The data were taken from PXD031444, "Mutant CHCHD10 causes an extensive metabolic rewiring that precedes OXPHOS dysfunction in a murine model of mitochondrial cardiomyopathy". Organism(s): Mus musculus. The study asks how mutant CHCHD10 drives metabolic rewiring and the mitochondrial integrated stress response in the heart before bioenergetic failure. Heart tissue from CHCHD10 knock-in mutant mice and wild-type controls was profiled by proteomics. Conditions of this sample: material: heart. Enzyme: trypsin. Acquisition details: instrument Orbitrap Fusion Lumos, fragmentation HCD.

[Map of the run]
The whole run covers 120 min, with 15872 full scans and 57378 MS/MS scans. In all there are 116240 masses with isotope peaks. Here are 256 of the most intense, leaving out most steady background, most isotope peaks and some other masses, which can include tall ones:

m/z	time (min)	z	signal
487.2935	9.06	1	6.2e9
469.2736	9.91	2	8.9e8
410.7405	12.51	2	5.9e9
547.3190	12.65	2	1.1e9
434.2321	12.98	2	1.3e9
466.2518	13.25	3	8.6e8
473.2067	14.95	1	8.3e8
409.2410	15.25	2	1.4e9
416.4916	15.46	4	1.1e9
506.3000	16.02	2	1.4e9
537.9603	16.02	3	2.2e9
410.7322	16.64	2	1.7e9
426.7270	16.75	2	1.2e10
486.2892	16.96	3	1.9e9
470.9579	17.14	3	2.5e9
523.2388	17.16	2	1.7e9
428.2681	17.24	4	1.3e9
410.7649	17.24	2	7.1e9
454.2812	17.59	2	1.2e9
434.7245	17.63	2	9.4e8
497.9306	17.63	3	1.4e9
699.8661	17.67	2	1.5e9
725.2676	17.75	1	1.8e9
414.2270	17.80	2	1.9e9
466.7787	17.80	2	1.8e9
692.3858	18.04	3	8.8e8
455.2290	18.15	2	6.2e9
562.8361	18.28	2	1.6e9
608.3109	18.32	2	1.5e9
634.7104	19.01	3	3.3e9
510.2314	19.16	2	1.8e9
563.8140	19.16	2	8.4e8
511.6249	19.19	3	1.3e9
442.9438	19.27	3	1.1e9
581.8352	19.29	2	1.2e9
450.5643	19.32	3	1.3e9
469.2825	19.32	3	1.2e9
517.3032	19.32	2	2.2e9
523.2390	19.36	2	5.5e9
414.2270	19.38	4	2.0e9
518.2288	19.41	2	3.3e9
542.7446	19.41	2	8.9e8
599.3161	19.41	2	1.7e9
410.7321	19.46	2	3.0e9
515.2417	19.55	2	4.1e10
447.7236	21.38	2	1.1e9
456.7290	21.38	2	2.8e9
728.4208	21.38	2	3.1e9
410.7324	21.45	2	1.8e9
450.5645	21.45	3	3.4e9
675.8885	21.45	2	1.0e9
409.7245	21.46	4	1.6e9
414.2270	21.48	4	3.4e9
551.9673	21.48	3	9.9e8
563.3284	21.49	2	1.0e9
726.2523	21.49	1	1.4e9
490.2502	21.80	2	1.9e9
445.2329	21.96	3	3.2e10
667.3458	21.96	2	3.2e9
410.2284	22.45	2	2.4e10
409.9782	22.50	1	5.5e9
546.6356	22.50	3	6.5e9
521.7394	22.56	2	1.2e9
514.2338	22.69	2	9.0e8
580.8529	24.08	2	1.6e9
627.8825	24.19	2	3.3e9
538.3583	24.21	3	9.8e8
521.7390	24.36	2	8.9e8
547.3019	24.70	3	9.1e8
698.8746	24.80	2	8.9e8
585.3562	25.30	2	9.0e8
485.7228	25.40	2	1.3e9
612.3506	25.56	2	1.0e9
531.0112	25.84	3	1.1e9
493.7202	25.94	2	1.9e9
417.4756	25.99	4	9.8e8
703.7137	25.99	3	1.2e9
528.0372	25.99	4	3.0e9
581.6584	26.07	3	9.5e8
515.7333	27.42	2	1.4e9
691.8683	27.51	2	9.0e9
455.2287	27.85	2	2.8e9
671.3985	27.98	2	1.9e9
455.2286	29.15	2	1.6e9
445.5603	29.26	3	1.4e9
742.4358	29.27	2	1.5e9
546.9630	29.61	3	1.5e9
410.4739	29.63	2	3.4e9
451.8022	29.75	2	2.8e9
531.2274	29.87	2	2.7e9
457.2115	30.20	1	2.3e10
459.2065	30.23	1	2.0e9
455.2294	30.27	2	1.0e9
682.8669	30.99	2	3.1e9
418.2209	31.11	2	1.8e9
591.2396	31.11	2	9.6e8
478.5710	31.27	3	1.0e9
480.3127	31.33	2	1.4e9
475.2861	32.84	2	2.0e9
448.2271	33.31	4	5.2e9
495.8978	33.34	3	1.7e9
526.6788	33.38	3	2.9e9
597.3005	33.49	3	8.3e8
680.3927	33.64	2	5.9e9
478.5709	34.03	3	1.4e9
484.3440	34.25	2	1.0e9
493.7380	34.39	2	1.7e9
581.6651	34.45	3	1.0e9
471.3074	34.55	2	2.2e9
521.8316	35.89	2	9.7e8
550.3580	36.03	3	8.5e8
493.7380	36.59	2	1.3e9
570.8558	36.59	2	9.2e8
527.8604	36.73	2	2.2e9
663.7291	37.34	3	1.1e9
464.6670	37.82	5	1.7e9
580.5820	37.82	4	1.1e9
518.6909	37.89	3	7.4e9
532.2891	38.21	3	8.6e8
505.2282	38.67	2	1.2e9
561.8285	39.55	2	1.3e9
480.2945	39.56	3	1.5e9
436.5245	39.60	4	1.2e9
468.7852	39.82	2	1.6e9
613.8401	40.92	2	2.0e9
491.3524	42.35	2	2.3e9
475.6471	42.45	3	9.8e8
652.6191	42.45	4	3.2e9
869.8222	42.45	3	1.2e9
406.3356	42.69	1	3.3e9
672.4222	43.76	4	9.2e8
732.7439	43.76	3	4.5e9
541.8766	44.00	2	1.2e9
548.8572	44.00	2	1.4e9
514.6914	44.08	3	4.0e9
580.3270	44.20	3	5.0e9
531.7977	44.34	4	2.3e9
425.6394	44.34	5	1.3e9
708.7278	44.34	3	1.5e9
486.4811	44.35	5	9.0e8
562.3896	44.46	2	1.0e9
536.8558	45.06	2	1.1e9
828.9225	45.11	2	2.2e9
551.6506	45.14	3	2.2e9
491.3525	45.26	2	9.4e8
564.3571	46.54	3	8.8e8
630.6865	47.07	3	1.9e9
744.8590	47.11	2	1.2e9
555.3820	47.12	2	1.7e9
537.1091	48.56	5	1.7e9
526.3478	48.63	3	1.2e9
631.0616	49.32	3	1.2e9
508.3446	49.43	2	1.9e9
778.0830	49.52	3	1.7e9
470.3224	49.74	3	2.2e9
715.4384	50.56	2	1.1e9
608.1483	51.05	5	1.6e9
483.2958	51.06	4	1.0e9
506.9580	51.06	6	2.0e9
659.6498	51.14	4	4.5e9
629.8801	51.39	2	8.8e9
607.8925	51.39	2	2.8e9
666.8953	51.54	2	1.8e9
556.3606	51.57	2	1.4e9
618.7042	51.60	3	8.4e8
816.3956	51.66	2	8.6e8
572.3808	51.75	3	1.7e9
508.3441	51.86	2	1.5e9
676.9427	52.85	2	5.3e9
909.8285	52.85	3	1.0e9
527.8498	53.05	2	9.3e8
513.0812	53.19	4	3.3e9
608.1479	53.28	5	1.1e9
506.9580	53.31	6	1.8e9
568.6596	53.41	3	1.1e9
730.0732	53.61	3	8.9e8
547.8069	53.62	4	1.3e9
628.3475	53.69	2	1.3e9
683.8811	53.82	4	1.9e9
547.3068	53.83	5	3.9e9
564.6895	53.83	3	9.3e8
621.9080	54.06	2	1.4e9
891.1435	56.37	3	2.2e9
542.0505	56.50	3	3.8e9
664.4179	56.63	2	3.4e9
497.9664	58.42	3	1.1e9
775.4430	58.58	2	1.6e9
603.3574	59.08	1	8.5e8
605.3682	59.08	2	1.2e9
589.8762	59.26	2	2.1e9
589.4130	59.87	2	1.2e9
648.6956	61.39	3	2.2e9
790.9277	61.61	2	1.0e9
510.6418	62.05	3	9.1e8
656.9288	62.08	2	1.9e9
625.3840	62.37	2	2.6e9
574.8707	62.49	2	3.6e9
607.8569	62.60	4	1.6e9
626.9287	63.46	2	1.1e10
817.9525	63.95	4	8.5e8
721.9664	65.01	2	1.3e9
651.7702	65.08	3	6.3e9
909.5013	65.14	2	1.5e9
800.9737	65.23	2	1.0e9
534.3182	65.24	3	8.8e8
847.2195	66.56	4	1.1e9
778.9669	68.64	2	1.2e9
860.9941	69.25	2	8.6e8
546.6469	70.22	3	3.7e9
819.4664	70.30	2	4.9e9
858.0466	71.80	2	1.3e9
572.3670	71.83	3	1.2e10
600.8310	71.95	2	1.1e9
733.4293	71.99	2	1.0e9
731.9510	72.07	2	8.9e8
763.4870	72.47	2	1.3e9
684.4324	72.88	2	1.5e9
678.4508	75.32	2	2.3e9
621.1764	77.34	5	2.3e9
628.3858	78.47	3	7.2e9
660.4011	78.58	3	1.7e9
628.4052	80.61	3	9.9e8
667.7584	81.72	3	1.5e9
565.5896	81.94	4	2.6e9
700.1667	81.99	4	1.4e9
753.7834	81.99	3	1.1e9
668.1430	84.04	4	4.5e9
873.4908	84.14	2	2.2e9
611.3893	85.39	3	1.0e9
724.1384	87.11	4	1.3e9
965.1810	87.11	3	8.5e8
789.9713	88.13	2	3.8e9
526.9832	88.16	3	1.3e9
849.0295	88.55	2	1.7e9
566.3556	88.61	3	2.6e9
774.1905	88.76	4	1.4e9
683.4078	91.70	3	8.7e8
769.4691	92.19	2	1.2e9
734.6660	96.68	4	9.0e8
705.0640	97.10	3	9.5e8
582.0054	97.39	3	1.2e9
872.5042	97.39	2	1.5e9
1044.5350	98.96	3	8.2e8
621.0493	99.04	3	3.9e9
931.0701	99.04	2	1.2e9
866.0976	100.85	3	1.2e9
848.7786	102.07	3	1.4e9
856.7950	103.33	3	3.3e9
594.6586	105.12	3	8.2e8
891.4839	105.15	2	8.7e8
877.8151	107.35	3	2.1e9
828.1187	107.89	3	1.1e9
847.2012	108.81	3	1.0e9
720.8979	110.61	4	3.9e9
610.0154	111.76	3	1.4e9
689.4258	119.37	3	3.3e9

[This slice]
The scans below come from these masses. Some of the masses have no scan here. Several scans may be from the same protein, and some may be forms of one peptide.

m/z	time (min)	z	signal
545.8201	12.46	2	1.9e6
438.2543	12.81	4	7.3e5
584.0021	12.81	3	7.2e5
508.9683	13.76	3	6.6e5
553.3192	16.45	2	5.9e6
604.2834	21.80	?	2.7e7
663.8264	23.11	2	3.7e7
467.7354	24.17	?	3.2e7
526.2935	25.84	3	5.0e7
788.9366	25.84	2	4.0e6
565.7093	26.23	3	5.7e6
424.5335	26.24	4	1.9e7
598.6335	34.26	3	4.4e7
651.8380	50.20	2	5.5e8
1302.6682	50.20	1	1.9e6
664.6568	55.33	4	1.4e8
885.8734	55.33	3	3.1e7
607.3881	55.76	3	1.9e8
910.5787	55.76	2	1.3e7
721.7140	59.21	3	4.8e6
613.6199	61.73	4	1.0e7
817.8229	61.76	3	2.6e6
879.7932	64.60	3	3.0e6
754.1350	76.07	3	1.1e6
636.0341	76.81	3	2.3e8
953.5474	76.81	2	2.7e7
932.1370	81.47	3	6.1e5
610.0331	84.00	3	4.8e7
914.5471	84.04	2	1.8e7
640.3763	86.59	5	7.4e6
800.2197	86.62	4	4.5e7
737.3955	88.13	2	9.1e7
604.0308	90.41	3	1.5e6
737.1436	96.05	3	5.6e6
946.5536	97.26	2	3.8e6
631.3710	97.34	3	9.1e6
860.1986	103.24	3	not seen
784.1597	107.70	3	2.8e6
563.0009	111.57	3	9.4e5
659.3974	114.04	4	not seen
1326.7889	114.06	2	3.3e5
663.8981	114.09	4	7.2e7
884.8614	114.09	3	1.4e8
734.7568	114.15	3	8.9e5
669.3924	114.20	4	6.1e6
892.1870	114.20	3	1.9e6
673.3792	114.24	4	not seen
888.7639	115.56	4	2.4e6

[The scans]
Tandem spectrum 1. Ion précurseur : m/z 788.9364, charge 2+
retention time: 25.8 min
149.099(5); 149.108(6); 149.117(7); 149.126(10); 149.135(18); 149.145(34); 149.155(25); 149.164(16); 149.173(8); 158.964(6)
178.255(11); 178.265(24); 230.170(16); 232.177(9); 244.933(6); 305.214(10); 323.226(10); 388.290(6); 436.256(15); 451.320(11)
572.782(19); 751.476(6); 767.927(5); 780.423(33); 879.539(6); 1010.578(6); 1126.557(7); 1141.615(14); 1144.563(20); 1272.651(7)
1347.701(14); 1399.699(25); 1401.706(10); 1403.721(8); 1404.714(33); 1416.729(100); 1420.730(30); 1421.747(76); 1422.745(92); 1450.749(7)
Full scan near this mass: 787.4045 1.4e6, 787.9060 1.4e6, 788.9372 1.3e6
Sequence: [TMTpro]-MMMQSGRK[TMTpro], very likely, 90%
Protein: ADP/ATP translocase 1 (Slc25a4, P48962) (or a close relative)
Ions assigned:
cleaved tag: 305.214
b1: 436.256
y1: 451.320
y4: 751.476
prec-NH3^2: 780.423
y5: 879.539
y6: 1010.578
b7: 1126.557
y7: 1141.615

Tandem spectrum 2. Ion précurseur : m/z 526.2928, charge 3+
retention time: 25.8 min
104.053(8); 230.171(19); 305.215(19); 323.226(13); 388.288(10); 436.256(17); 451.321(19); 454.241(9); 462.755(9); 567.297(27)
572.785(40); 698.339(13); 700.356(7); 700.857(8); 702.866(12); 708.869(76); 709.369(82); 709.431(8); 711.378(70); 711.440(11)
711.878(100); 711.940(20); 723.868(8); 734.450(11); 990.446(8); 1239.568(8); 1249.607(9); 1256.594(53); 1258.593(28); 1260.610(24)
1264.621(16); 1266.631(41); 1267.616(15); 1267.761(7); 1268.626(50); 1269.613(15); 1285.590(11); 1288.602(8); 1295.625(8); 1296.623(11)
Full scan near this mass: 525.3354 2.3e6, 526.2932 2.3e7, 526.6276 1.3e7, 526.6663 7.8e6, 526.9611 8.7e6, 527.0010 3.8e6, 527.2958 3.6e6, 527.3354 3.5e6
Sequence: [TMTpro]-MMMQSGRK[TMTpro], very likely, 90%
Protein: ADP/ATP translocase 1 (Slc25a4, P48962) (or a close relative)
Ions assigned:
Imm-M: 104.053
cleaved tag: 305.215
b1: 436.256
y1: 451.321
b2: 567.297
b3: 698.339
y4-NH3: 734.450

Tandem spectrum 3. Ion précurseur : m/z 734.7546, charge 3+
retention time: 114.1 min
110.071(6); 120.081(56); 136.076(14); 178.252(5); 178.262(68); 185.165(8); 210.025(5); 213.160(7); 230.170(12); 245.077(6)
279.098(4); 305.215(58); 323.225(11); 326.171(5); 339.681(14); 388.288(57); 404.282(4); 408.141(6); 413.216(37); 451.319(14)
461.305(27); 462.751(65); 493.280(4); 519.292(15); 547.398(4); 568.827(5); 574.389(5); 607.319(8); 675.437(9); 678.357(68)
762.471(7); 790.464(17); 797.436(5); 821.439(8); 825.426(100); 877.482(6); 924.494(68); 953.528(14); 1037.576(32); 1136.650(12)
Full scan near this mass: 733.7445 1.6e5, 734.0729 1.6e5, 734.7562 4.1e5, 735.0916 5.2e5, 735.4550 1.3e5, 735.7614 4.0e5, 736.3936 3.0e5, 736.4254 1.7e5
Sequence: [TMTpro]-GMGGAFVLVLYDE[Dehydrated]IK[TMTpro], toss-up, 45%; [TMTpro]-GMGGAFVLVLYD[Dehydrated]EIK[TMTpro], toss-up, 40%
The fragments leave the site open.
Protein: ADP/ATP translocase 1 (Slc25a4, P48962) (or a close relative)
Ions assigned (top candidate):
Imm-F: 120.081
Imm-Y: 136.076
internal VL-CO: 185.165
internal VL: 213.160
internal YD: 279.098
cleaved tag: 305.215
y1: 451.319
b2: 493.280
b4: 607.319
y3: 675.437
b5: 678.357
y4: 790.464
a6: 797.436
b6: 825.426
b7: 924.494
y5: 953.528
b8: 1037.576
b9: 1136.650

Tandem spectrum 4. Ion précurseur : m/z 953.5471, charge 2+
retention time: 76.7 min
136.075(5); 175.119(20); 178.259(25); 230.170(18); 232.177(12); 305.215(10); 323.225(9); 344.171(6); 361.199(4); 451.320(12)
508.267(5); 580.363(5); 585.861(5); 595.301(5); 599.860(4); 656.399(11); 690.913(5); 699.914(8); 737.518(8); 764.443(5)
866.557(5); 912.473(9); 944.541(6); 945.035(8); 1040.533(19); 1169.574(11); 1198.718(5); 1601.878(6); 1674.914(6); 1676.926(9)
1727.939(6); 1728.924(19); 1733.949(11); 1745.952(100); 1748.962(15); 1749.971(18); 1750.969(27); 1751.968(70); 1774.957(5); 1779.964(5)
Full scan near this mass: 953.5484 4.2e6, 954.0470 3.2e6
Sequence: [TMTpro]-K[TMTpro]EQGFLSFWR, near certain, 99%
Protein: ADP/ATP translocase 1 (Slc25a4, P48962)
Ions assigned:
y1: 175.119
cleaved tag: 305.215
y2-NH3: 344.171
y2: 361.199
y3: 508.267
y4: 595.301
b5^2: 599.860
b6^2: 656.399
b7-H2O^2: 690.913
b7^2: 699.914
b1: 737.518
b8-H2O^2: 764.443
b2: 866.557
y7: 912.473
prec-H2O^2: 944.541
prec-NH3^2: 945.035
y8: 1040.533
y9: 1169.574
b5: 1198.718

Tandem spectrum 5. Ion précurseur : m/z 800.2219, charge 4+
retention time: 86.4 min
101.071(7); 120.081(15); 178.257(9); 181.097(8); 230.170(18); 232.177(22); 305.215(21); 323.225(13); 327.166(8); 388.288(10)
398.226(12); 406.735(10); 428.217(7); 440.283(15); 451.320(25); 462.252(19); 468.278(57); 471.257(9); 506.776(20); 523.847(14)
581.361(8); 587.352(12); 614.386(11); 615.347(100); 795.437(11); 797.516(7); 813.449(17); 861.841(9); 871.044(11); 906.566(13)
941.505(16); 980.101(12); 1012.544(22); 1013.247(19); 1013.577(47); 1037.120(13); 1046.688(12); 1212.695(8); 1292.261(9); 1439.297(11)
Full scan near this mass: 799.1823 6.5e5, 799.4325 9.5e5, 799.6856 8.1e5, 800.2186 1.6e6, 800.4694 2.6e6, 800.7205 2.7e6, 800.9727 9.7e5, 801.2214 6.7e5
Sequence: [TMTpro]-YFPTQALNFAFK[TMTpro]DK[TMTpro]YK[TMTpro], near certain, 99%
Protein: ADP/ATP translocase 1 (Slc25a4, P48962) (or a close relative)
Ions assigned:
Imm-Q: 101.071
Imm-F: 120.081
cleaved tag: 305.215
internal PTQ: 327.166
a1: 440.283
y1: 451.320
b1: 468.278
y3^2: 523.847
y4^2: 581.361
a2: 587.352
y2: 614.386
b2: 615.347
b4-H2O: 795.437
y5^2: 797.516
b4: 813.449
y14^3: 861.841
y6^2: 871.044
y7^2: 906.566
b5: 941.505
y8^2: 980.101
b6: 1012.544
y9^2: 1037.120
y3: 1046.688
y14^2: 1292.261

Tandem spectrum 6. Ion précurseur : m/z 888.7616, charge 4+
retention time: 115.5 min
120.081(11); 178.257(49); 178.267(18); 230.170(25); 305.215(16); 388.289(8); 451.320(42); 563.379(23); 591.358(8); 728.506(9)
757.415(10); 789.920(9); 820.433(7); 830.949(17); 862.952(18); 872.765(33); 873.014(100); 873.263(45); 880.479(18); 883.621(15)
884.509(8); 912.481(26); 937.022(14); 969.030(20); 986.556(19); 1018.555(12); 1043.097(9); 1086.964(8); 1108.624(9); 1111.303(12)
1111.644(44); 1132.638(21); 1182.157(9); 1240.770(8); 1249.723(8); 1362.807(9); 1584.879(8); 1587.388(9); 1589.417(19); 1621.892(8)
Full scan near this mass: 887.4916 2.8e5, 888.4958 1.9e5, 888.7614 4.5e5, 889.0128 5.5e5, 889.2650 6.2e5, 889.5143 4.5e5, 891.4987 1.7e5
Sequence: [TMTpro]-GAWSNVLRGM[Oxidation]GGAFVLVLYDEIK[TMTpro]K[TMTpro], very likely, 90%
Protein: ADP/ATP translocase 1 (Slc25a4, P48962) (or a close relative)
Ions assigned:
Imm-F: 120.081
cleaved tag: 305.215
y1: 451.320
y4^2: 563.379
a3: 591.358
b5: 820.433
b14^2: 862.952
prec-CH4SO^4: 872.765
prec-CH4SO^4 iso1: 873.014
prec-CH4SO^4 iso2: 873.263
y2: 883.621
prec-NH3^4: 884.509
b15^2: 912.481
b16^2: 969.030
b17^2: 1018.555
y5: 1240.770
y23-NH3^2: 1587.388

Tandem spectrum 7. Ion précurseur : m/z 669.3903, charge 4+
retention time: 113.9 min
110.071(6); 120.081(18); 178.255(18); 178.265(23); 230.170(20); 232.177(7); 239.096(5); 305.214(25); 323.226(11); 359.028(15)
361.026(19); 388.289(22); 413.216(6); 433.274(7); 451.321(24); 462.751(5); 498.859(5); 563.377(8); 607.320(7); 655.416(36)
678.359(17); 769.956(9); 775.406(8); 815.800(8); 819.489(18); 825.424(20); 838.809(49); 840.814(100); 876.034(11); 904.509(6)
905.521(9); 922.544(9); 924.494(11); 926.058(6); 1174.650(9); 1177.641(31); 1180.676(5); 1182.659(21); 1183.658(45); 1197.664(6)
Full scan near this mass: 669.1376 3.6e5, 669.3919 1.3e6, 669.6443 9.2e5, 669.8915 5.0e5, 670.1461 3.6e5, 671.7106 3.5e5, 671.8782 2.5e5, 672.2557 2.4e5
Sequence: [TMTpro]-GMGGAFVLVLYDEIK[TMTpro]K[TMTpro] and a sodium ion in place of a proton (+21.982 Da), position not fixed by the fragments, very likely, 90%
Protein: ADP/ATP translocase 1 (Slc25a4, P48962) (or a close relative)
Ions assigned:
Imm-F: 120.081
cleaved tag: 305.214
y1: 451.321
y3^2: 498.859
y4^2: 563.377
b4: 607.320
b5: 678.359
y7^2: 769.956
y8^2: 819.489
b6: 825.424
y9^2: 876.034
b7: 924.494

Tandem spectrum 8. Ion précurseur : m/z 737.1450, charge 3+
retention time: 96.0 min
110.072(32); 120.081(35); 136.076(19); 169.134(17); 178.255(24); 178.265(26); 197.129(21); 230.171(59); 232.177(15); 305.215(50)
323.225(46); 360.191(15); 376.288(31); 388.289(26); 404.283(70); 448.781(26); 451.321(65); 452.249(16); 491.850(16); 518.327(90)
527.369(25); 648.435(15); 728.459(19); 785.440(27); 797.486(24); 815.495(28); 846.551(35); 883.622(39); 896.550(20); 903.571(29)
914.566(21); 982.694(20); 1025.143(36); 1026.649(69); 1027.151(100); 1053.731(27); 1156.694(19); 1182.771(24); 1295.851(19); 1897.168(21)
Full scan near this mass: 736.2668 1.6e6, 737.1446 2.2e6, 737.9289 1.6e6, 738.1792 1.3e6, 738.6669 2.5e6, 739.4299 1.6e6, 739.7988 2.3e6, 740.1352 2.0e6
Sequence: [TMTpro]-VNPLSVLEAVK[TMTpro]K[TMTpro], near certain, 99%
Protein: Peroxiredoxin-like 2A (Prxl2a, Q9CYH2)
Ions assigned:
cleaved tag: 305.215
a1: 376.288
b1: 404.283
y1: 451.321
y3^2: 491.850
b2: 518.327
y4^2: 527.369
y6^2: 648.435
b4: 728.459
b5-H2O: 797.486
b5: 815.495
y10^2: 846.551
y2: 883.622
b6-H2O: 896.550
y11^2: 903.571
b6: 914.566
y3: 982.694
y4: 1053.731
b8: 1156.694
y5: 1182.771
y6: 1295.851

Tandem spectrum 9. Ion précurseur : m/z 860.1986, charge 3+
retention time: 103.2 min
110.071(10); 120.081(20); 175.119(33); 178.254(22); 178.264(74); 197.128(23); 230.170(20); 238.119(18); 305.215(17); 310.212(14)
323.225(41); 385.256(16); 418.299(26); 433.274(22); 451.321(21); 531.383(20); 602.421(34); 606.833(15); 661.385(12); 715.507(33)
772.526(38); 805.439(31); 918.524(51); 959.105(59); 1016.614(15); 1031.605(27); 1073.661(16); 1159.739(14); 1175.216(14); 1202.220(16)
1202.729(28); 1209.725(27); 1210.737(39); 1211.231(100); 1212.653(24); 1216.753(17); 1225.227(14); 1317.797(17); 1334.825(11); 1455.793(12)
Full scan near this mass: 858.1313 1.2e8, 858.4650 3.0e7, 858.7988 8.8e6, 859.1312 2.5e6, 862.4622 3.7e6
Sequence: [TMTpro]-QLDSGLLLVTGPLVINRVPLR as its M+1 isotope, very likely, 90%
Protein: Large ribosomal subunit protein eL6 (Rpl6, P47911)
Ions assigned:
y1: 175.119
cleaved tag: 305.215
internal PLV: 310.212
y3: 385.256
b1: 433.274
b3: 661.385
b5: 805.439
b6: 918.524
y18^2: 959.105
y19^2: 1016.614
b7: 1031.605
y10-NH3: 1159.739
y11-NH3: 1216.753
y12-NH3: 1317.797
y12: 1334.825

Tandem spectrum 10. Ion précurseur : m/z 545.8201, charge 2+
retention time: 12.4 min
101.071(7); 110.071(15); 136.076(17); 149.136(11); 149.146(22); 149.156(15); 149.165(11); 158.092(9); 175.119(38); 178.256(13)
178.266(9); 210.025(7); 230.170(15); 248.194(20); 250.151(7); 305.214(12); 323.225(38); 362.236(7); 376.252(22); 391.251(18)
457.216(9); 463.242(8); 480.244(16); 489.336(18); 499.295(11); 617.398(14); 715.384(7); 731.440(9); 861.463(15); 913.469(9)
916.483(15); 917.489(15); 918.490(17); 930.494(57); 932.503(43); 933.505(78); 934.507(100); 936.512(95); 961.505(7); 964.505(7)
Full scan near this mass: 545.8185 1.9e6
Sequence: [TMTpro]-ALQNGQR, very likely, 90%
Protein: Leiomodin-2 (Lmod2, Q3UHZ5)
Ions assigned:
Imm-Q: 101.071
y1-NH3: 158.092
y1: 175.119
cleaved tag: 305.214
b1: 376.252
y4-NH3: 457.216
b2: 489.336
b3: 617.398
y6: 715.384
b4: 731.440

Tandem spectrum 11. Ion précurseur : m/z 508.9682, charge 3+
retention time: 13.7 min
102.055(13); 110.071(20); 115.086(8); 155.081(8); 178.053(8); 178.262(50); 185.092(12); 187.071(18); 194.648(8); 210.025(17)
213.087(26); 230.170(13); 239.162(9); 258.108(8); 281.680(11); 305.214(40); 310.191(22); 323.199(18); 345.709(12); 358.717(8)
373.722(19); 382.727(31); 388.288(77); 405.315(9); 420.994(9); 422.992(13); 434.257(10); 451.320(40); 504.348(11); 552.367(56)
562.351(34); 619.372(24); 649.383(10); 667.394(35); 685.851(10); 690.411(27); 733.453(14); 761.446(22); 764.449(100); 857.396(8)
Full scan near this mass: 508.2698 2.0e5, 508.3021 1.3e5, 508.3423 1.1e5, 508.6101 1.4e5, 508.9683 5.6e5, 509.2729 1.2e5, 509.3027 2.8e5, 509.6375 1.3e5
Sequence: AGEK[TMTpro]APDTK[TMTpro], near certain, 99%
Protein: Large ribosomal subunit protein eL6 (Rpl6, P47911)
Ions assigned:
Imm-E: 102.055
internal PD-CO: 185.092
internal GE: 187.071
internal PD: 213.087
b3: 258.108
cleaved tag: 305.214
b4^2: 345.709
y4-H2O^2: 373.722
y4^2: 382.727
y1: 451.320
internal K[TMTpro]A: 504.348
y2: 552.367
internal EK[TMTpro]: 562.351
internal GEK[TMTpro]: 619.372
y3-H2O: 649.383
y3: 667.394
b4: 690.411
a5: 733.453
b5: 761.446
y4: 764.449

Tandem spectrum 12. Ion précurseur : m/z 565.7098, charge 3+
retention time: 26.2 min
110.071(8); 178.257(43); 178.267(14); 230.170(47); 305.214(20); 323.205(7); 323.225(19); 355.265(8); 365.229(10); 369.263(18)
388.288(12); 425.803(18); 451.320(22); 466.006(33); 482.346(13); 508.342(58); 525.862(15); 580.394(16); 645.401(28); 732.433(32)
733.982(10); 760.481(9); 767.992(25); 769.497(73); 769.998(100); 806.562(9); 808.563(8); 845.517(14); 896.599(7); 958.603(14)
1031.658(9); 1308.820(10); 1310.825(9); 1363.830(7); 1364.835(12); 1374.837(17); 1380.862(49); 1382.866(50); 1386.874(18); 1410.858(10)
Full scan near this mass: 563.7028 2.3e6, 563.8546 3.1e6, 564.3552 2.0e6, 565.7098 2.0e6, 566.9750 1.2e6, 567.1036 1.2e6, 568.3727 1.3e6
Sequence: [TMTpro]-K[TMTpro]LLSHGK[TMTpro], near certain, 99%
Protein: Large ribosomal subunit protein eL6 (Rpl6, P47911)
Ions assigned:
Imm-H: 110.071
cleaved tag: 305.214
y3^2: 323.205
b1^2: 369.263
b2^2: 425.803
y1: 451.320
b3^2: 482.346
y2: 508.342
b4^2: 525.862
y3: 645.401
y4: 732.433
y5: 845.517
y6: 958.603

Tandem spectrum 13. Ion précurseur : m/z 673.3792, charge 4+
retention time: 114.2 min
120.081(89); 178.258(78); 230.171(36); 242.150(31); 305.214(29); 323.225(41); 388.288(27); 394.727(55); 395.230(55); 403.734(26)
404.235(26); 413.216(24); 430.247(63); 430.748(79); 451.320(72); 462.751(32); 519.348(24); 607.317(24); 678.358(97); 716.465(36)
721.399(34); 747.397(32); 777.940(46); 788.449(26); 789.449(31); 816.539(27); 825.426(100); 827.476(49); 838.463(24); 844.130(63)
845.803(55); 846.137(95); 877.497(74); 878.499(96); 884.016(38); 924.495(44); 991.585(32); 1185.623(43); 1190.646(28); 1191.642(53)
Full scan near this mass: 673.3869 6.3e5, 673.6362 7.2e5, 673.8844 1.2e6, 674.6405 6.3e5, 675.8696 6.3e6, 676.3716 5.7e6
Relative to scan 7, this peptide measures about 15.96 Da heavier. Recurring here: that scan's b4, b5, b6, b7 and y1. Shifted by that mass, divided by the ion's charge: scan 7's y7^2 to 777.940, y8^2 to 827.476, y9^2 to 884.016.
Sequence: [TMTpro]-GMGGAFVLVLYDEIK[TMTpro]K[TMTpro] with a calcium ion in place of two protons (+37.947 Da) (unlocalised), very likely, 90%
Protein: ADP/ATP translocase 1 (Slc25a4, P48962) (or a close relative)
Ions assigned:
Imm-F: 120.081
cleaved tag: 305.214
y1: 451.320
b4: 607.317
b5: 678.358
y6^2: 721.399
y7^2: 777.940
b6: 825.426
y8^2: 827.476
y9^2: 884.016
b7: 924.495

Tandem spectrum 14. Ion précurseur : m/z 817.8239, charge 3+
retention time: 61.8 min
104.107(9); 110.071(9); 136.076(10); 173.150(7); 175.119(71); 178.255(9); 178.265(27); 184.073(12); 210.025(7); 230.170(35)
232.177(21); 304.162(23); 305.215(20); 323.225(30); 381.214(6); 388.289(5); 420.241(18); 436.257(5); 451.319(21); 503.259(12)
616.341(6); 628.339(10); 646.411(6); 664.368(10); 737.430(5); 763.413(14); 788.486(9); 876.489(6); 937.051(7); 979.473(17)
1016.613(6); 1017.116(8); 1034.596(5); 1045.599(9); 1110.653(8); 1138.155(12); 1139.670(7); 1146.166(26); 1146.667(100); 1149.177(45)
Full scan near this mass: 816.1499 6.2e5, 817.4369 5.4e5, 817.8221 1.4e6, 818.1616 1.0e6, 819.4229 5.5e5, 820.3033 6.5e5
Sequence: [TMTpro]-DK[TMTpro]YK[TMTpro]QIFLGGVDR, near certain, 99%
Protein: ADP/ATP translocase 1 (Slc25a4, P48962)
Ions assigned:
Imm-Y: 136.076
y1: 175.119
cleaved tag: 305.215
b1: 420.241
y5: 503.259
y6: 616.341
y7: 763.413
b5^2: 788.486
y8: 876.489
y12^2: 1016.613
y12^2 iso1: 1017.116

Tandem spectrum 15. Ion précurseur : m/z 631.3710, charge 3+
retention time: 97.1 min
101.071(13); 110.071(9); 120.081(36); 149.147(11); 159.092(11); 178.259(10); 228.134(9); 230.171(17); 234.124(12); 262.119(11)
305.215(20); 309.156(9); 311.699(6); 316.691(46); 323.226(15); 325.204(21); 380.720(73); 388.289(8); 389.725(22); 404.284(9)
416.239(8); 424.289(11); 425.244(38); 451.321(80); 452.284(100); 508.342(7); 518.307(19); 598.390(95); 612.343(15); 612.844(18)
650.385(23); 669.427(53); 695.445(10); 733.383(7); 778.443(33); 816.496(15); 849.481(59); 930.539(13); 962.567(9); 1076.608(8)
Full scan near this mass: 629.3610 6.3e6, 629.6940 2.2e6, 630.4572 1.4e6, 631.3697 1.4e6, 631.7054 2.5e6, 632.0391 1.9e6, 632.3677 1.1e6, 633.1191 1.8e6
Sequence: [TMTpro]-FPTQALNFAFK[TMTpro], near certain, 99%
Protein: ADP/ATP translocase 1 (Slc25a4, P48962) (or a close relative)
Ions assigned:
Imm-Q: 101.071
Imm-F: 120.081
internal LN: 228.134
internal NF-CO: 234.124
internal NF: 262.119
cleaved tag: 305.215
a1: 424.289
y1: 451.321
b1: 452.284
y2: 598.390
b3: 650.385
y3: 669.427
b4: 778.443
y4: 816.496
b5: 849.481
y5: 930.539
b6: 962.567
b7: 1076.608

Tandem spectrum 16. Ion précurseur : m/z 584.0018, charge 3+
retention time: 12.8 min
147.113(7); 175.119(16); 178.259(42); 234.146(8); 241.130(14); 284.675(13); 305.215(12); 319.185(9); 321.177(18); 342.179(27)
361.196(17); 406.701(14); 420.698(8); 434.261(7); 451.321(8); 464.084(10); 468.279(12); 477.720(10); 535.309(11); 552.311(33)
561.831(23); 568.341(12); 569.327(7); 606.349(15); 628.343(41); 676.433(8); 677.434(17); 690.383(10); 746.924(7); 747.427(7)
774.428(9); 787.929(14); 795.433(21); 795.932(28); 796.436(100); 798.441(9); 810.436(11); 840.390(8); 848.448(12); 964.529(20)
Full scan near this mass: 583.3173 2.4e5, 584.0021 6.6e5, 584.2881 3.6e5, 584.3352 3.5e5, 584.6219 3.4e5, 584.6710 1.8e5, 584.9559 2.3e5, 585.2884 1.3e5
Sequence: TRLAADVGK[TMTpro]GSSQR, very likely, 85%; none of these, long shot, 15%
Protein: ADP/ATP translocase 1 (Slc25a4, P48962)
Ions assigned:
y1: 175.119
b2-NH3: 241.130
cleaved tag: 305.215
y8^2: 561.831
b6: 628.343
y11^2: 690.383
y12^2: 746.924
y12^2 iso1: 747.427

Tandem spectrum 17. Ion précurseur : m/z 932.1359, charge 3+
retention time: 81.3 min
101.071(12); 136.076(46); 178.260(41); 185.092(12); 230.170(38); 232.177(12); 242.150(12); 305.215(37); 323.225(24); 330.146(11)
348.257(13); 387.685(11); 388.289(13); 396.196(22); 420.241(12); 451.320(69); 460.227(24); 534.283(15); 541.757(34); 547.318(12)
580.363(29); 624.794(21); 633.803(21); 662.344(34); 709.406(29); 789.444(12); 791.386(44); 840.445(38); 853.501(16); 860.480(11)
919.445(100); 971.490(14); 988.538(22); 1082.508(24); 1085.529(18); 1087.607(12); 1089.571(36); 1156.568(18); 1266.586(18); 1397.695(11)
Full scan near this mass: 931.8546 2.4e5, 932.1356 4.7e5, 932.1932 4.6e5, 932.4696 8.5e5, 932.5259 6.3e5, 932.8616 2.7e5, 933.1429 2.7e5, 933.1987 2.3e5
Sequence: [TMTpro]-DNQEQYTTIQIANMMEEK[TMTpro], near certain, 99%
Protein: Interferon-activable protein 204 (Ifi204, P0DOV2) (or a close relative)
Ions assigned:
Imm-Q: 101.071
Imm-Y: 136.076
internal IQ: 242.150
cleaved tag: 305.215
b1: 420.241
y1: 451.320
b2: 534.283
y2: 580.363
b3: 662.344
y3: 709.406
b4: 791.386
y4: 840.445
b5: 919.445
y5: 971.490
b6: 1082.508
y6: 1085.529
y7: 1156.568
b8-H2O: 1266.586
b9: 1397.695
Apparently also in the isolation window: [TMTpro]-NAGIEAQVWK[TMTpro]PSFC[Carbamidomethyl]FK[TMTpro], 3+, precursor 932.19. Ions: b3 547.318, b5 789.444, b6 860.480, b7 988.538, b8 1087.607, y6 1089.571

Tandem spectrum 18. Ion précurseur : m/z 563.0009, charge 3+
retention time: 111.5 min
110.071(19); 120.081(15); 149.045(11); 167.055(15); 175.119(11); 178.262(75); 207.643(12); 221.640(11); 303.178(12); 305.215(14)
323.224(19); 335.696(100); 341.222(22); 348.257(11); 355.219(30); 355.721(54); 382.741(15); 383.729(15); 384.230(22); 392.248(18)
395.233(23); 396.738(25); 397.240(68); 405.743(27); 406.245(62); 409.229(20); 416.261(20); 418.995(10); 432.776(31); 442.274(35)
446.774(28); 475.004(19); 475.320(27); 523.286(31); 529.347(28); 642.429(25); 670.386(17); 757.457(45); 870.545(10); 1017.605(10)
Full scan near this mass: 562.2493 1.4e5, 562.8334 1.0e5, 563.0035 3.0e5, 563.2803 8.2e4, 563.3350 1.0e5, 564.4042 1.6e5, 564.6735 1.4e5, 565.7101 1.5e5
Sequence: [TMTpro]-HLDFLDILLGAR, near certain, 99%
Protein: Cytochrome P450 4B1 (Cyp4b1, Q64462)
Ions assigned:
Imm-H: 110.071
Imm-F: 120.081
y1: 175.119
b1^2: 221.640
y3: 303.178
cleaved tag: 305.215
b3^2: 335.696
b4^2: 409.229
y4: 416.261
b1: 442.274
b6^2: 523.286
y5: 529.347
y6: 642.429
b3: 670.386
y7: 757.457
y8: 870.545
y9: 1017.605

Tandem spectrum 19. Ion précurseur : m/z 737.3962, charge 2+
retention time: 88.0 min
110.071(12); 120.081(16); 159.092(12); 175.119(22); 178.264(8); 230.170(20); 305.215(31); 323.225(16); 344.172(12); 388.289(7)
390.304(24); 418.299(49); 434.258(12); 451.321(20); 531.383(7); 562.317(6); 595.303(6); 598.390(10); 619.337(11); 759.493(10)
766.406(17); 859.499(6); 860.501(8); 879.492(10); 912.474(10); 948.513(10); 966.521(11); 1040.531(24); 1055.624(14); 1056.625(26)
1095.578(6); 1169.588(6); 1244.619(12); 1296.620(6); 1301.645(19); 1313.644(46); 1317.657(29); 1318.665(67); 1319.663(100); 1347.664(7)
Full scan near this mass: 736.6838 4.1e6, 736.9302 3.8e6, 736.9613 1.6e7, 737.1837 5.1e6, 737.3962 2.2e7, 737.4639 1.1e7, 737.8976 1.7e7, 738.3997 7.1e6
Relative to scan 4, this peptide measures about 432.30 Da lighter. Recurring here: that scan's y1, y4, y7 and y8. Shifted by that mass: scan 4's b2 to 434.258 (b1 here), b5 to 766.406 (b4 here).
Sequence: [TMTpro]-EQGFLSFWR, near certain, 99%
Protein: ADP/ATP translocase 1 (Slc25a4, P48962)
Ions assigned:
Imm-F: 120.081
Imm-W: 159.092
y1: 175.119
cleaved tag: 305.215
y2-NH3: 344.172
b1: 434.258
b2: 562.317
y4: 595.303
b3: 619.337
b4: 766.406
b5: 879.492
y7: 912.474
b6-H2O: 948.513
b6: 966.521
y8: 1040.531
b7-H2O: 1095.578

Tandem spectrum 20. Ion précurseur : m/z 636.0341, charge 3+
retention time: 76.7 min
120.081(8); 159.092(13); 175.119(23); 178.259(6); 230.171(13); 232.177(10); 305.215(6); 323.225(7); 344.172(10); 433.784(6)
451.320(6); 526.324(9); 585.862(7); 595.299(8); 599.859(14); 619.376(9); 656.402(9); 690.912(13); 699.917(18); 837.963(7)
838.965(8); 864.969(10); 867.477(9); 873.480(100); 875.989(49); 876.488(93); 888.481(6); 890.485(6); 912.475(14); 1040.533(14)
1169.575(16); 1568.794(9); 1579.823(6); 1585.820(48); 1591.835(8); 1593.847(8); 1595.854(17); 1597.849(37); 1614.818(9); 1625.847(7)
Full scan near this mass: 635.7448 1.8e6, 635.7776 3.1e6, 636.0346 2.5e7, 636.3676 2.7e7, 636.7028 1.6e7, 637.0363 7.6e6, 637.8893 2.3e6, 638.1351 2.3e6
The same neutral mass as scan 4, at another charge and at about the same time. Recurring here: that scan's b5^2, b6^2, b7^2, y1, y4, y7, y8 and y9.
Sequence: [TMTpro]-K[TMTpro]EQGFLSFWR, near certain, 99%
Protein: ADP/ATP translocase 1 (Slc25a4, P48962)
Ions assigned:
Imm-F: 120.081
Imm-W: 159.092
y1: 175.119
cleaved tag: 305.215
y2-NH3: 344.172
b2^2: 433.784
b4^2: 526.324
y4: 595.299
b5^2: 599.859
b6^2: 656.402
b7-H2O^2: 690.912
b7^2: 699.917
y7: 912.475
y8: 1040.533
y9: 1169.575

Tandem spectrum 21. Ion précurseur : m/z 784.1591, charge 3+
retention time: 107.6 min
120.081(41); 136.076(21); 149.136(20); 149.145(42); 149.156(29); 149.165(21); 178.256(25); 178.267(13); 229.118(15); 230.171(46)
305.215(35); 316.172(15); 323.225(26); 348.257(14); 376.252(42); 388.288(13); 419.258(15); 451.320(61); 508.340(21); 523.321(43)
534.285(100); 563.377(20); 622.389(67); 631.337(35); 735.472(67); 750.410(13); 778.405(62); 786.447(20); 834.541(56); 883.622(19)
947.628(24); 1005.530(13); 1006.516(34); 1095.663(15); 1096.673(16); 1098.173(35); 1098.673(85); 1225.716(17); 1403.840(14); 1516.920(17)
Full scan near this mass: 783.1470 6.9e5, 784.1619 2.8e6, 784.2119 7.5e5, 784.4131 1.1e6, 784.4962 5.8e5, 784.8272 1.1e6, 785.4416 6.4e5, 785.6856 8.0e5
Against scan 6, the neutral mass is about 1201.56 Da lighter. Recurring here: that scan's y1, y2 and y4^2.
Sequence: [TMTpro]-AFVLVLYDEIK[TMTpro]K[TMTpro], near certain, 99%
Protein: ADP/ATP translocase 1 (Slc25a4, P48962) (or a close relative)
Ions assigned:
Imm-F: 120.081
Imm-Y: 136.076
cleaved tag: 305.215
a1: 348.257
b1: 376.252
y1: 451.320
b2: 523.321
y4^2: 563.377
b3: 622.389
b4: 735.472
b5: 834.541
y2: 883.622
b6: 947.628
b8: 1225.716
y6: 1403.840
y7: 1516.920

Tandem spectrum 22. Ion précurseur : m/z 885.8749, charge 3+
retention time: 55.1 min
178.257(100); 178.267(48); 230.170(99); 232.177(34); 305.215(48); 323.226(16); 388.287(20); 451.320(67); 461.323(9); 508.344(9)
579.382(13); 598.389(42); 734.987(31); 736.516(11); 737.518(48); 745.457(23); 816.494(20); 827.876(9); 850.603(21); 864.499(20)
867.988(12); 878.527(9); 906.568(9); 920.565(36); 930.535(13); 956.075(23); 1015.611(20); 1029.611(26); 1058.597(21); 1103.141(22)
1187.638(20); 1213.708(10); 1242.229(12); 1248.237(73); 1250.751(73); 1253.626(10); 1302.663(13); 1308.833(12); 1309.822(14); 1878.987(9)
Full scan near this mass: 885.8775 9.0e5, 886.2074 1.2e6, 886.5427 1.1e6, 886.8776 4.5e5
Sequence: [TMTpro]-K[TMTpro]IAK[TMTpro]DEGANAFFK[TMTpro], near certain, 99%
Protein: ADP/ATP translocase 1 (Slc25a4, P48962)
Ions assigned:
cleaved tag: 305.215
y1: 451.320
b3^2: 461.323
y2: 598.389
b5^2: 734.987
b1: 737.518
y3: 745.457
y4: 816.494
b2: 850.603
y10^2: 867.988
b9^2: 920.565
y5: 930.535
b10^2: 956.075
b11^2: 1029.611
y7: 1058.597
b12^2: 1103.141
y8: 1187.638
y9: 1302.663

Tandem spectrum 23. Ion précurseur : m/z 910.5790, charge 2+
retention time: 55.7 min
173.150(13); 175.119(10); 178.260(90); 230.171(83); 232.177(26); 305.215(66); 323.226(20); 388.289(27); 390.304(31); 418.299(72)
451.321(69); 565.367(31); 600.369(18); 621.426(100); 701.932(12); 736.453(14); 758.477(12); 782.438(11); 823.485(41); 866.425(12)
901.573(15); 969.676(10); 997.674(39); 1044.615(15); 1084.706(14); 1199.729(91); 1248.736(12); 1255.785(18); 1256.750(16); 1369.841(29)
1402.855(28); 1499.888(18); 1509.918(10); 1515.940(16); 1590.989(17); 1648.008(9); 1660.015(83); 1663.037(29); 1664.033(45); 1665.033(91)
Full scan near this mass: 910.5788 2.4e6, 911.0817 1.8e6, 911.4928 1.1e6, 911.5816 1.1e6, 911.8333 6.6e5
Sequence: [TMTpro]-IFK[TMTpro]SDGLK[TMTpro], near certain, 99%
Protein: ADP/ATP translocase 1 (Slc25a4, P48962)
Ions assigned:
cleaved tag: 305.215
a1: 390.304
b1: 418.299
y1: 451.321
b2: 565.367
b5^2: 600.369
y3: 621.426
y7^2: 701.932
y4: 736.453
internal FK[TMTpro]SD: 782.438
y5: 823.485
prec-H2O^2: 901.573
a3: 969.676
b3: 997.674
b4: 1084.706
b5: 1199.729
y6: 1255.785
b6: 1256.750
b7: 1369.841
y7: 1402.855

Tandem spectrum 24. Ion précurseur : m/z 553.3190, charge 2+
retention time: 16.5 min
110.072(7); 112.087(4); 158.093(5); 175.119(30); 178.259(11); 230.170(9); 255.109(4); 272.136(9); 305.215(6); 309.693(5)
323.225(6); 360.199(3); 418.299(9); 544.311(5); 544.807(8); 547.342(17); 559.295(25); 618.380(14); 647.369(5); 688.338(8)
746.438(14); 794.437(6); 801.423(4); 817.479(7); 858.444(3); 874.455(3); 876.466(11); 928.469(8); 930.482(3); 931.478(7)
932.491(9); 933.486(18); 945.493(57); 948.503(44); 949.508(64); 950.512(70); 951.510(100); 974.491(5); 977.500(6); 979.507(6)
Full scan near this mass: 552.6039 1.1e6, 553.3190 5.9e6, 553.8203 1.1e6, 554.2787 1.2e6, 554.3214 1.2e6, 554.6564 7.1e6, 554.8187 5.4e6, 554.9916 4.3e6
Sequence: [TMTpro]-LEAQANR, near certain, 99%
Protein: Mitochondrial potassium channel (Ccdc51, Q3URS9)
Ions assigned:
Imm-R-NH3: 112.087
y1-NH3: 158.093
y1: 175.119
y2-NH3: 272.136
cleaved tag: 305.215
y3: 360.199
b1: 418.299
prec-H2O^2: 544.311
prec-NH3^2: 544.807
b2: 547.342
y5: 559.295
b3: 618.380
y6: 688.338
b4: 746.438
b5: 817.479

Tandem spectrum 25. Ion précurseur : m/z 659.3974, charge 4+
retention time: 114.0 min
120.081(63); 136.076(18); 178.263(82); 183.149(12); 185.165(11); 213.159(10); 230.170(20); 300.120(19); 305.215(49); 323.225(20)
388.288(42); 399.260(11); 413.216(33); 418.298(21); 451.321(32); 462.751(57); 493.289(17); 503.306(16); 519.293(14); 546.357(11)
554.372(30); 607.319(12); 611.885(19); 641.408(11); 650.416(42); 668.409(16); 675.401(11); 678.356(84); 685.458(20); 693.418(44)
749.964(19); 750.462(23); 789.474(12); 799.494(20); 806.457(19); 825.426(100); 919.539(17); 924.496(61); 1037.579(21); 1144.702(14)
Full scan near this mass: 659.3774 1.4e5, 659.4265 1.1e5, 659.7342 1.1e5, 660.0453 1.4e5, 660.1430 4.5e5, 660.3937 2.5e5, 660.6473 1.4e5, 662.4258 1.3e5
Compared with scan 7, this peptide measures about 39.97 Da lighter. Shared peaks include that scan's b4, b5, b6, b7 and y1. Shifted by that mass, divided by the ion's charge: that scan's y7^2 to 749.964, y8^2 to 799.494.
Sequence: [TMTpro]-GMGGAFVLVLYDE[Dehydrated]IK[TMTpro]K[TMTpro], likely, 75%; [TMTpro]-GMGGAFVLVLYD[Dehydrated]EIK[TMTpro]K[TMTpro], long shot, 10%
The fragments leave the site open.
Protein: ADP/ATP translocase 1 (Slc25a4, P48962) (or a close relative)
Ions assigned (top candidate):
Imm-F: 120.081
Imm-Y: 136.076
internal VL-CO: 185.165
internal VL: 213.159
cleaved tag: 305.215
y1: 451.321
y4^2: 554.372
b4: 607.319
y5^2: 611.885
b5: 678.356
y6^2: 693.418
y7^2: 749.964
y7^2 iso1: 750.462
y8^2: 799.494
b6: 825.426
b7: 924.496
b8: 1037.579

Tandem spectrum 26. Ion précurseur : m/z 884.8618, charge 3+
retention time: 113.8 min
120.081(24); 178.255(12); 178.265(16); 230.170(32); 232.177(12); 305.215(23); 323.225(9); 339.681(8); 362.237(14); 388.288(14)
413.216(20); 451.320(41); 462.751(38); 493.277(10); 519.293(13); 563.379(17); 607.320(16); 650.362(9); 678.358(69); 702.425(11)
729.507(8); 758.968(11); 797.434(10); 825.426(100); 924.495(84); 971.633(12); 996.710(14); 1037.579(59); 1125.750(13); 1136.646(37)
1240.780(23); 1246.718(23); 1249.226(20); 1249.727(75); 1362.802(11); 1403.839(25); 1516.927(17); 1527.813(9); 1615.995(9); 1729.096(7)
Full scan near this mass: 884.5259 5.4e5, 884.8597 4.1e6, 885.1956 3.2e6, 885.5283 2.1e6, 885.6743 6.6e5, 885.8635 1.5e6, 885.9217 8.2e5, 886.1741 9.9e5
Relative to scan 7, this peptide measures about 21.97 Da lighter. The peaks in common include that scan's b4, b5, b6, b7, y1 and y4^2. Shifted by that mass, divided by the ion's charge: scan 7's y7^2 to 758.968.
Sequence: [TMTpro]-GMGGAFVLVLYDEIK[TMTpro]K[TMTpro], near certain, 99%
Protein: ADP/ATP translocase 1 (Slc25a4, P48962) (or a close relative)
Ions assigned:
Imm-F: 120.081
cleaved tag: 305.215
b1: 362.237
y1: 451.320
b2: 493.277
y4^2: 563.379
b4: 607.320
a5: 650.362
b5: 678.358
y6^2: 702.425
y7^2: 758.968
a6: 797.434
b6: 825.426
b7: 924.495
y3: 996.710
b8: 1037.579
y4: 1125.750
b9: 1136.646
y5: 1240.780
b10: 1249.727
y6: 1403.839
y7: 1516.927
b12: 1527.813
y8: 1615.995

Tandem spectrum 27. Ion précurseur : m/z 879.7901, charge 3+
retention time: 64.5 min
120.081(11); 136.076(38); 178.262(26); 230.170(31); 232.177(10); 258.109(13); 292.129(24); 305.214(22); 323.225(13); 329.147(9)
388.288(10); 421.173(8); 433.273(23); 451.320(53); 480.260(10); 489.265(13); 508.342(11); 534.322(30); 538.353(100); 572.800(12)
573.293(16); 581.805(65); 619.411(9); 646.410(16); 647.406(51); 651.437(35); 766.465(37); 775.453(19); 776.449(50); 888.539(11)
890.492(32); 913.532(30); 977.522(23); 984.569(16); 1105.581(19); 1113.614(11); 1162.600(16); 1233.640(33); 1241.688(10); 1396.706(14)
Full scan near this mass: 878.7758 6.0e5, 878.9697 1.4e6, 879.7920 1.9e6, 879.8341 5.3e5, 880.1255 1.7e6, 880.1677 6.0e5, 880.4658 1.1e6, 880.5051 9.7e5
Sequence: [TMTpro]-QTIENSQGAYQEAFDISK[TMTpro], very likely, 90%
Protein: 14-3-3 protein theta (Ywhaq, P68254)
Ions assigned:
Imm-F: 120.081
Imm-Y: 136.076
internal QE: 258.109
internal YQ: 292.129
cleaved tag: 305.214
internal QEA: 329.147
internal YQE: 421.173
b1: 433.273
y1: 451.320
b2: 534.322
y2: 538.353
a3: 619.411
b3: 647.406
y3: 651.437
y4: 766.465
b4: 776.449
b5: 890.492
y5: 913.532
b6: 977.522
y6: 984.569
b7: 1105.581
y7: 1113.614
b8: 1162.600
b9: 1233.640
b10: 1396.706

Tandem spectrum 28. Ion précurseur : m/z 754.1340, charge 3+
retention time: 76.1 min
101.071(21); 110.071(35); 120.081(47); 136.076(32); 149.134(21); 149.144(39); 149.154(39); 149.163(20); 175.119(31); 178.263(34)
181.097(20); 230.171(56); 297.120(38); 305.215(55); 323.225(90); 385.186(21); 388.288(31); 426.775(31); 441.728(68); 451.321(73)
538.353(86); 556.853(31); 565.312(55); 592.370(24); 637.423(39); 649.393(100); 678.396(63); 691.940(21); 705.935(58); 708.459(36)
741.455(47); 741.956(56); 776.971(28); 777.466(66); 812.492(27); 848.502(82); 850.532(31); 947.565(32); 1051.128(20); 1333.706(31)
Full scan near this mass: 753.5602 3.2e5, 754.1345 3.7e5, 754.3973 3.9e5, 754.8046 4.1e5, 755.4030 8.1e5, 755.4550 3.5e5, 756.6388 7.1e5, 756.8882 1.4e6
Sequence: [TMTpro]-K[TMTpro]DFLAGGIAAAVSK[TMTpro], near certain, 99%
Protein: ADP/ATP translocase 1 (Slc25a4, P48962)
Ions assigned:
Imm-F: 120.081
cleaved tag: 305.215
b2^2: 426.775
y1: 451.321
y2: 538.353
b4^2: 556.853
b5^2: 592.370
y3: 637.423
b7^2: 649.393
b8^2: 705.935
y4: 708.459
b9^2: 741.455
b9^2 iso1: 741.956
b10^2: 776.971
b11^2: 812.492
y6: 850.532

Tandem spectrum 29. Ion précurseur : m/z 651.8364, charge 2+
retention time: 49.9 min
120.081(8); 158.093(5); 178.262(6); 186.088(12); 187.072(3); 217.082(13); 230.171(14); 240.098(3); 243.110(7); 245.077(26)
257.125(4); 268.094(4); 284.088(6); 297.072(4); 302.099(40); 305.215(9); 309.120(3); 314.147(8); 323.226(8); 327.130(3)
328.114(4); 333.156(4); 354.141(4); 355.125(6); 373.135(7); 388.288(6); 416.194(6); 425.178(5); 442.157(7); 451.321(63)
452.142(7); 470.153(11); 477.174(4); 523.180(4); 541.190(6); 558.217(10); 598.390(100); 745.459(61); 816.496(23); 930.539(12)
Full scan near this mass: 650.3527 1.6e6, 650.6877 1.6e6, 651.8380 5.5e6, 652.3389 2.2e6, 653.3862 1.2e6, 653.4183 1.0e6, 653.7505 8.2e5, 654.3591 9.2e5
Relative to scan 22, this peptide measures about 1352.94 Da lighter. Recurring here: that scan's y1, y2, y3, y4 and y5.
Sequence: DEGANAFFK[TMTpro], near certain, 99%
Protein: ADP/ATP translocase 1 (Slc25a4, P48962)
Ions assigned:
Imm-F: 120.081
internal AN-CO: 158.093
internal AN: 186.088
internal EG: 187.072
a2: 217.082
internal GAN: 243.110
b2: 245.077
internal ANA: 257.125
b3-H2O: 284.088
b3: 302.099
cleaved tag: 305.215
internal GANA: 314.147
internal NAF: 333.156
b4-H2O: 355.125
b4: 373.135
y1: 451.321
b5-NH3: 470.153
b6-NH3: 541.190
b6: 558.217
y2: 598.390
y3: 745.459
y4: 816.496
y5: 930.539

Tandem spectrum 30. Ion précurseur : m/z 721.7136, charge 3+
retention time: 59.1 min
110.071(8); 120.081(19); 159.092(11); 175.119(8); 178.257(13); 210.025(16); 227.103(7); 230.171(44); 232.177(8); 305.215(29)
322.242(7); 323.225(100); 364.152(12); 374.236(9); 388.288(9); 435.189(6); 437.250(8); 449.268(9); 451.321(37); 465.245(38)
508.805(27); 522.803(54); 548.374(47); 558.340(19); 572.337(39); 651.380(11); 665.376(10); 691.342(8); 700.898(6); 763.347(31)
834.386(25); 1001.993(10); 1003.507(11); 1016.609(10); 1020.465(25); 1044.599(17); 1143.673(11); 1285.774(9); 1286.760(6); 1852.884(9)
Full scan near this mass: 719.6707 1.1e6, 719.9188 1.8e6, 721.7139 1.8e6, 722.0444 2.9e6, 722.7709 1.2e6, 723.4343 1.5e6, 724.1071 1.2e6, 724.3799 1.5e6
Sequence: no peptide assigned

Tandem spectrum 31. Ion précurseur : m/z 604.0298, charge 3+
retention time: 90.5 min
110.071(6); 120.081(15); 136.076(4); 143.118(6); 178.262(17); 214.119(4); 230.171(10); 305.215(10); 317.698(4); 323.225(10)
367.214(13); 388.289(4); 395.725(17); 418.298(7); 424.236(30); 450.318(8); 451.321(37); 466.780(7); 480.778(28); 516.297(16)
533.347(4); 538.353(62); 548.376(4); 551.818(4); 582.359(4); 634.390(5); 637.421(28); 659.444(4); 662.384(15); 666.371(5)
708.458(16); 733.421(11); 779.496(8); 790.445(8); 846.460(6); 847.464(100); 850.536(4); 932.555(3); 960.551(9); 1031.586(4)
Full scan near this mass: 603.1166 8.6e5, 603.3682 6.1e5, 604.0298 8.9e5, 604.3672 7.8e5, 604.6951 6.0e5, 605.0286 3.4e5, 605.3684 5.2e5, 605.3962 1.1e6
Against scan 28, the neutral mass is about 450.31 Da lighter. The peaks in common include that scan's y1, y2, y3, y4 and y6.
Sequence: [TMTpro]-D[Dehydrated]FLAGGIAAAVSK[TMTpro], very likely, 85%; none of these, long shot, 15%
Protein: ADP/ATP translocase 1 (Slc25a4, P48962)
Ions assigned:
Imm-F: 120.081
internal AAA: 214.119
cleaved tag: 305.215
y1: 451.321
y2: 538.353
a3: 634.390
y3: 637.421
b3: 662.384
y4: 708.458
b4: 733.421
y5: 779.496
b5: 790.445
b6: 847.464
y6: 850.536
a7: 932.555
b7: 960.551
b8: 1031.586

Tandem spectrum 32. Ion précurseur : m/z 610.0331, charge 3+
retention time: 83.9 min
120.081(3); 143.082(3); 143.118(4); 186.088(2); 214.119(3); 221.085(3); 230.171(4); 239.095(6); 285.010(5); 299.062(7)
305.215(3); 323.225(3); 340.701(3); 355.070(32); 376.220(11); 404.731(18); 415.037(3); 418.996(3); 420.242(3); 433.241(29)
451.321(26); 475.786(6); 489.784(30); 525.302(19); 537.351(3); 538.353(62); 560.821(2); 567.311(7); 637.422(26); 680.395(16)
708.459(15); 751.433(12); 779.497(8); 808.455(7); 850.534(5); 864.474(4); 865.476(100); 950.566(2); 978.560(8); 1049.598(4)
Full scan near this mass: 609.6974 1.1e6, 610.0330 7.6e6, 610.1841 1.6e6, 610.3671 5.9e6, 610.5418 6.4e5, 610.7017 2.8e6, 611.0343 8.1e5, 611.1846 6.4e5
Compared with scan 31, this peptide measures about 18.01 Da heavier. The peaks in common include scan 31's y1, y2, y3, y4, y5 and y6. Shifted by that mass: scan 31's b3 to 680.395, b4 to 751.433, b5 to 808.455, b6 to 865.476, b7 to 978.560.
Sequence: [TMTpro]-DFLAGGIAAAVSK[TMTpro], near certain, 99%
Protein: ADP/ATP translocase 1 (Slc25a4, P48962)
Ions assigned:
Imm-F: 120.081
internal AA: 143.082
internal AGG: 186.088
internal AAA: 214.119
cleaved tag: 305.215
b1: 420.242
y1: 451.321
y2: 538.353
b2: 567.311
y3: 637.422
b3: 680.395
y4: 708.459
b4: 751.433
y5: 779.497
b5: 808.455
y6: 850.534
b6: 865.476
a7: 950.566
b7: 978.560
b8: 1049.598

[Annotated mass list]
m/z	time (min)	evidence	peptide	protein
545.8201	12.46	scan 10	[TMTpro]-ALQNGQR	Lmod2
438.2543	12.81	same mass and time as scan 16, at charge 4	TRLAADVGK[TMTpro]GSSQR	Slc25a4
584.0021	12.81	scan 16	TRLAADVGK[TMTpro]GSSQR	Slc25a4
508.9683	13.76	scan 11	AGEK[TMTpro]APDTK[TMTpro]	Rpl6
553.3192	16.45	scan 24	[TMTpro]-LEAQANR	Ccdc51
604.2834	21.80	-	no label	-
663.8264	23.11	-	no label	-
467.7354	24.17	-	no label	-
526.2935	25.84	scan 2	[TMTpro]-MMMQSGRK[TMTpro]	Slc25a4 (or a close relative)
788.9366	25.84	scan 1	[TMTpro]-MMMQSGRK[TMTpro]	Slc25a4 (or a close relative)
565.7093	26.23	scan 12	[TMTpro]-K[TMTpro]LLSHGK[TMTpro]	Rpl6
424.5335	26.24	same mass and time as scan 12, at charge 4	[TMTpro]-K[TMTpro]LLSHGK[TMTpro]	Rpl6
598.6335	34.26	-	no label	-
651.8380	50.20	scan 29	DEGANAFFK[TMTpro]	Slc25a4
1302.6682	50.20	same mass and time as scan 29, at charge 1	DEGANAFFK[TMTpro]	Slc25a4
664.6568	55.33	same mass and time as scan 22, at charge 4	[TMTpro]-K[TMTpro]IAK[TMTpro]DEGANAFFK[TMTpro]	Slc25a4
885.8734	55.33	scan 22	[TMTpro]-K[TMTpro]IAK[TMTpro]DEGANAFFK[TMTpro]	Slc25a4
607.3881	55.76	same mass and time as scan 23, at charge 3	[TMTpro]-IFK[TMTpro]SDGLK[TMTpro]	Slc25a4
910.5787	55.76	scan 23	[TMTpro]-IFK[TMTpro]SDGLK[TMTpro]	Slc25a4
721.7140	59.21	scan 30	no label	-
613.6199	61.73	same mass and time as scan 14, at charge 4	[TMTpro]-DK[TMTpro]YK[TMTpro]QIFLGGVDR	Slc25a4
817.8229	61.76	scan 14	[TMTpro]-DK[TMTpro]YK[TMTpro]QIFLGGVDR	Slc25a4
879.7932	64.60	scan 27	[TMTpro]-QTIENSQGAYQEAFDISK[TMTpro]	Ywhaq
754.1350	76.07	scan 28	[TMTpro]-K[TMTpro]DFLAGGIAAAVSK[TMTpro]	Slc25a4
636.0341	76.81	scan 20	[TMTpro]-K[TMTpro]EQGFLSFWR	Slc25a4
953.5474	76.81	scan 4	[TMTpro]-K[TMTpro]EQGFLSFWR	Slc25a4
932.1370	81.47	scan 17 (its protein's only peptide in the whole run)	[TMTpro]-DNQEQYTTIQIANMMEEK[TMTpro]	Ifi204 (or a close relative) (rests on one peptide)
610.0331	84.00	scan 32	[TMTpro]-DFLAGGIAAAVSK[TMTpro]	Slc25a4
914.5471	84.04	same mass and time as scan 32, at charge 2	[TMTpro]-DFLAGGIAAAVSK[TMTpro]	Slc25a4
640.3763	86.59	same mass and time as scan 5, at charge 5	[TMTpro]-YFPTQALNFAFK[TMTpro]DK[TMTpro]YK[TMTpro]	Slc25a4 (or a close relative)
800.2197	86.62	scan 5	[TMTpro]-YFPTQALNFAFK[TMTpro]DK[TMTpro]YK[TMTpro]	Slc25a4 (or a close relative)
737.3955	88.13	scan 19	[TMTpro]-EQGFLSFWR	Slc25a4
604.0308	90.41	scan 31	[TMTpro]-D[Dehydrated]FLAGGIAAAVSK[TMTpro]	Slc25a4
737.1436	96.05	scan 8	[TMTpro]-VNPLSVLEAVK[TMTpro]K[TMTpro]	Prxl2a
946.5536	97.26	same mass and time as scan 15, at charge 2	[TMTpro]-FPTQALNFAFK[TMTpro]	Slc25a4 (or a close relative)
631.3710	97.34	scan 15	[TMTpro]-FPTQALNFAFK[TMTpro]	Slc25a4 (or a close relative)
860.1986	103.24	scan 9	[TMTpro]-QLDSGLLLVTGPLVINRVPLR as its M+1 isotope	Rpl6
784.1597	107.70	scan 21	[TMTpro]-AFVLVLYDEIK[TMTpro]K[TMTpro]	Slc25a4 (or a close relative)
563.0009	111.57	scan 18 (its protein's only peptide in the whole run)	[TMTpro]-HLDFLDILLGAR	Cyp4b1 (rests on one peptide)
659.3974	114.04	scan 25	[TMTpro]-GMGGAFVLVLYDE[Dehydrated]IK[TMTpro]K[TMTpro] (site uncertain)	Slc25a4 (or a close relative)
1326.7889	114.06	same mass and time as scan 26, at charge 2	[TMTpro]-GMGGAFVLVLYDEIK[TMTpro]K[TMTpro]	Slc25a4 (or a close relative)
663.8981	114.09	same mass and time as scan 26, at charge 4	[TMTpro]-GMGGAFVLVLYDEIK[TMTpro]K[TMTpro]	Slc25a4 (or a close relative)
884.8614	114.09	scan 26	[TMTpro]-GMGGAFVLVLYDEIK[TMTpro]K[TMTpro]	Slc25a4 (or a close relative)
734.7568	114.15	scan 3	[TMTpro]-GMGGAFVLVLYDE[Dehydrated]IK[TMTpro] (site uncertain)	Slc25a4 (or a close relative)
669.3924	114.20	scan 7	[TMTpro]-GMGGAFVLVLYDEIK[TMTpro]K[TMTpro] + a sodium ion in place of a proton (+21.982 Da) (site open)	Slc25a4 (or a close relative)
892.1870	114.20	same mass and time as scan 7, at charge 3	[TMTpro]-GMGGAFVLVLYDEIK[TMTpro]K[TMTpro] with a sodium ion in place of a proton (+21.982 Da) (unlocalised)	Slc25a4 (or a close relative)
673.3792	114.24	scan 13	[TMTpro]-GMGGAFVLVLYDEIK[TMTpro]K[TMTpro] + a calcium ion in place of two protons (+37.947 Da) (site open)	Slc25a4 (or a close relative)
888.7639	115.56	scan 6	[TMTpro]-GAWSNVLRGM[Oxidation]GGAFVLVLYDEIK[TMTpro]K[TMTpro]	Slc25a4 (or a close relative)

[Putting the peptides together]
- Scans 1, 2, 3, 4, 5, 6, 7, 13, 14, 15, 16, 19, 20, 21, 22, 23, 25, 26, 28, 29, 31 and 32: 16 peptides of ADP/ATP translocase 1 (Slc25a4, P48962). These scans cover residues 10-23, 63-72, 81-105, 139-152, 164-171, 238-245 and 260-296 of its 298 residues. 7 of the peptides could also come from a close relative.
- Scans 9, 11 and 12: 3 peptides of Large ribosomal subunit protein eL6 (Rpl6, P47911). These scans cover residues 2-10, 132-138 and 175-195 of its 296 residues.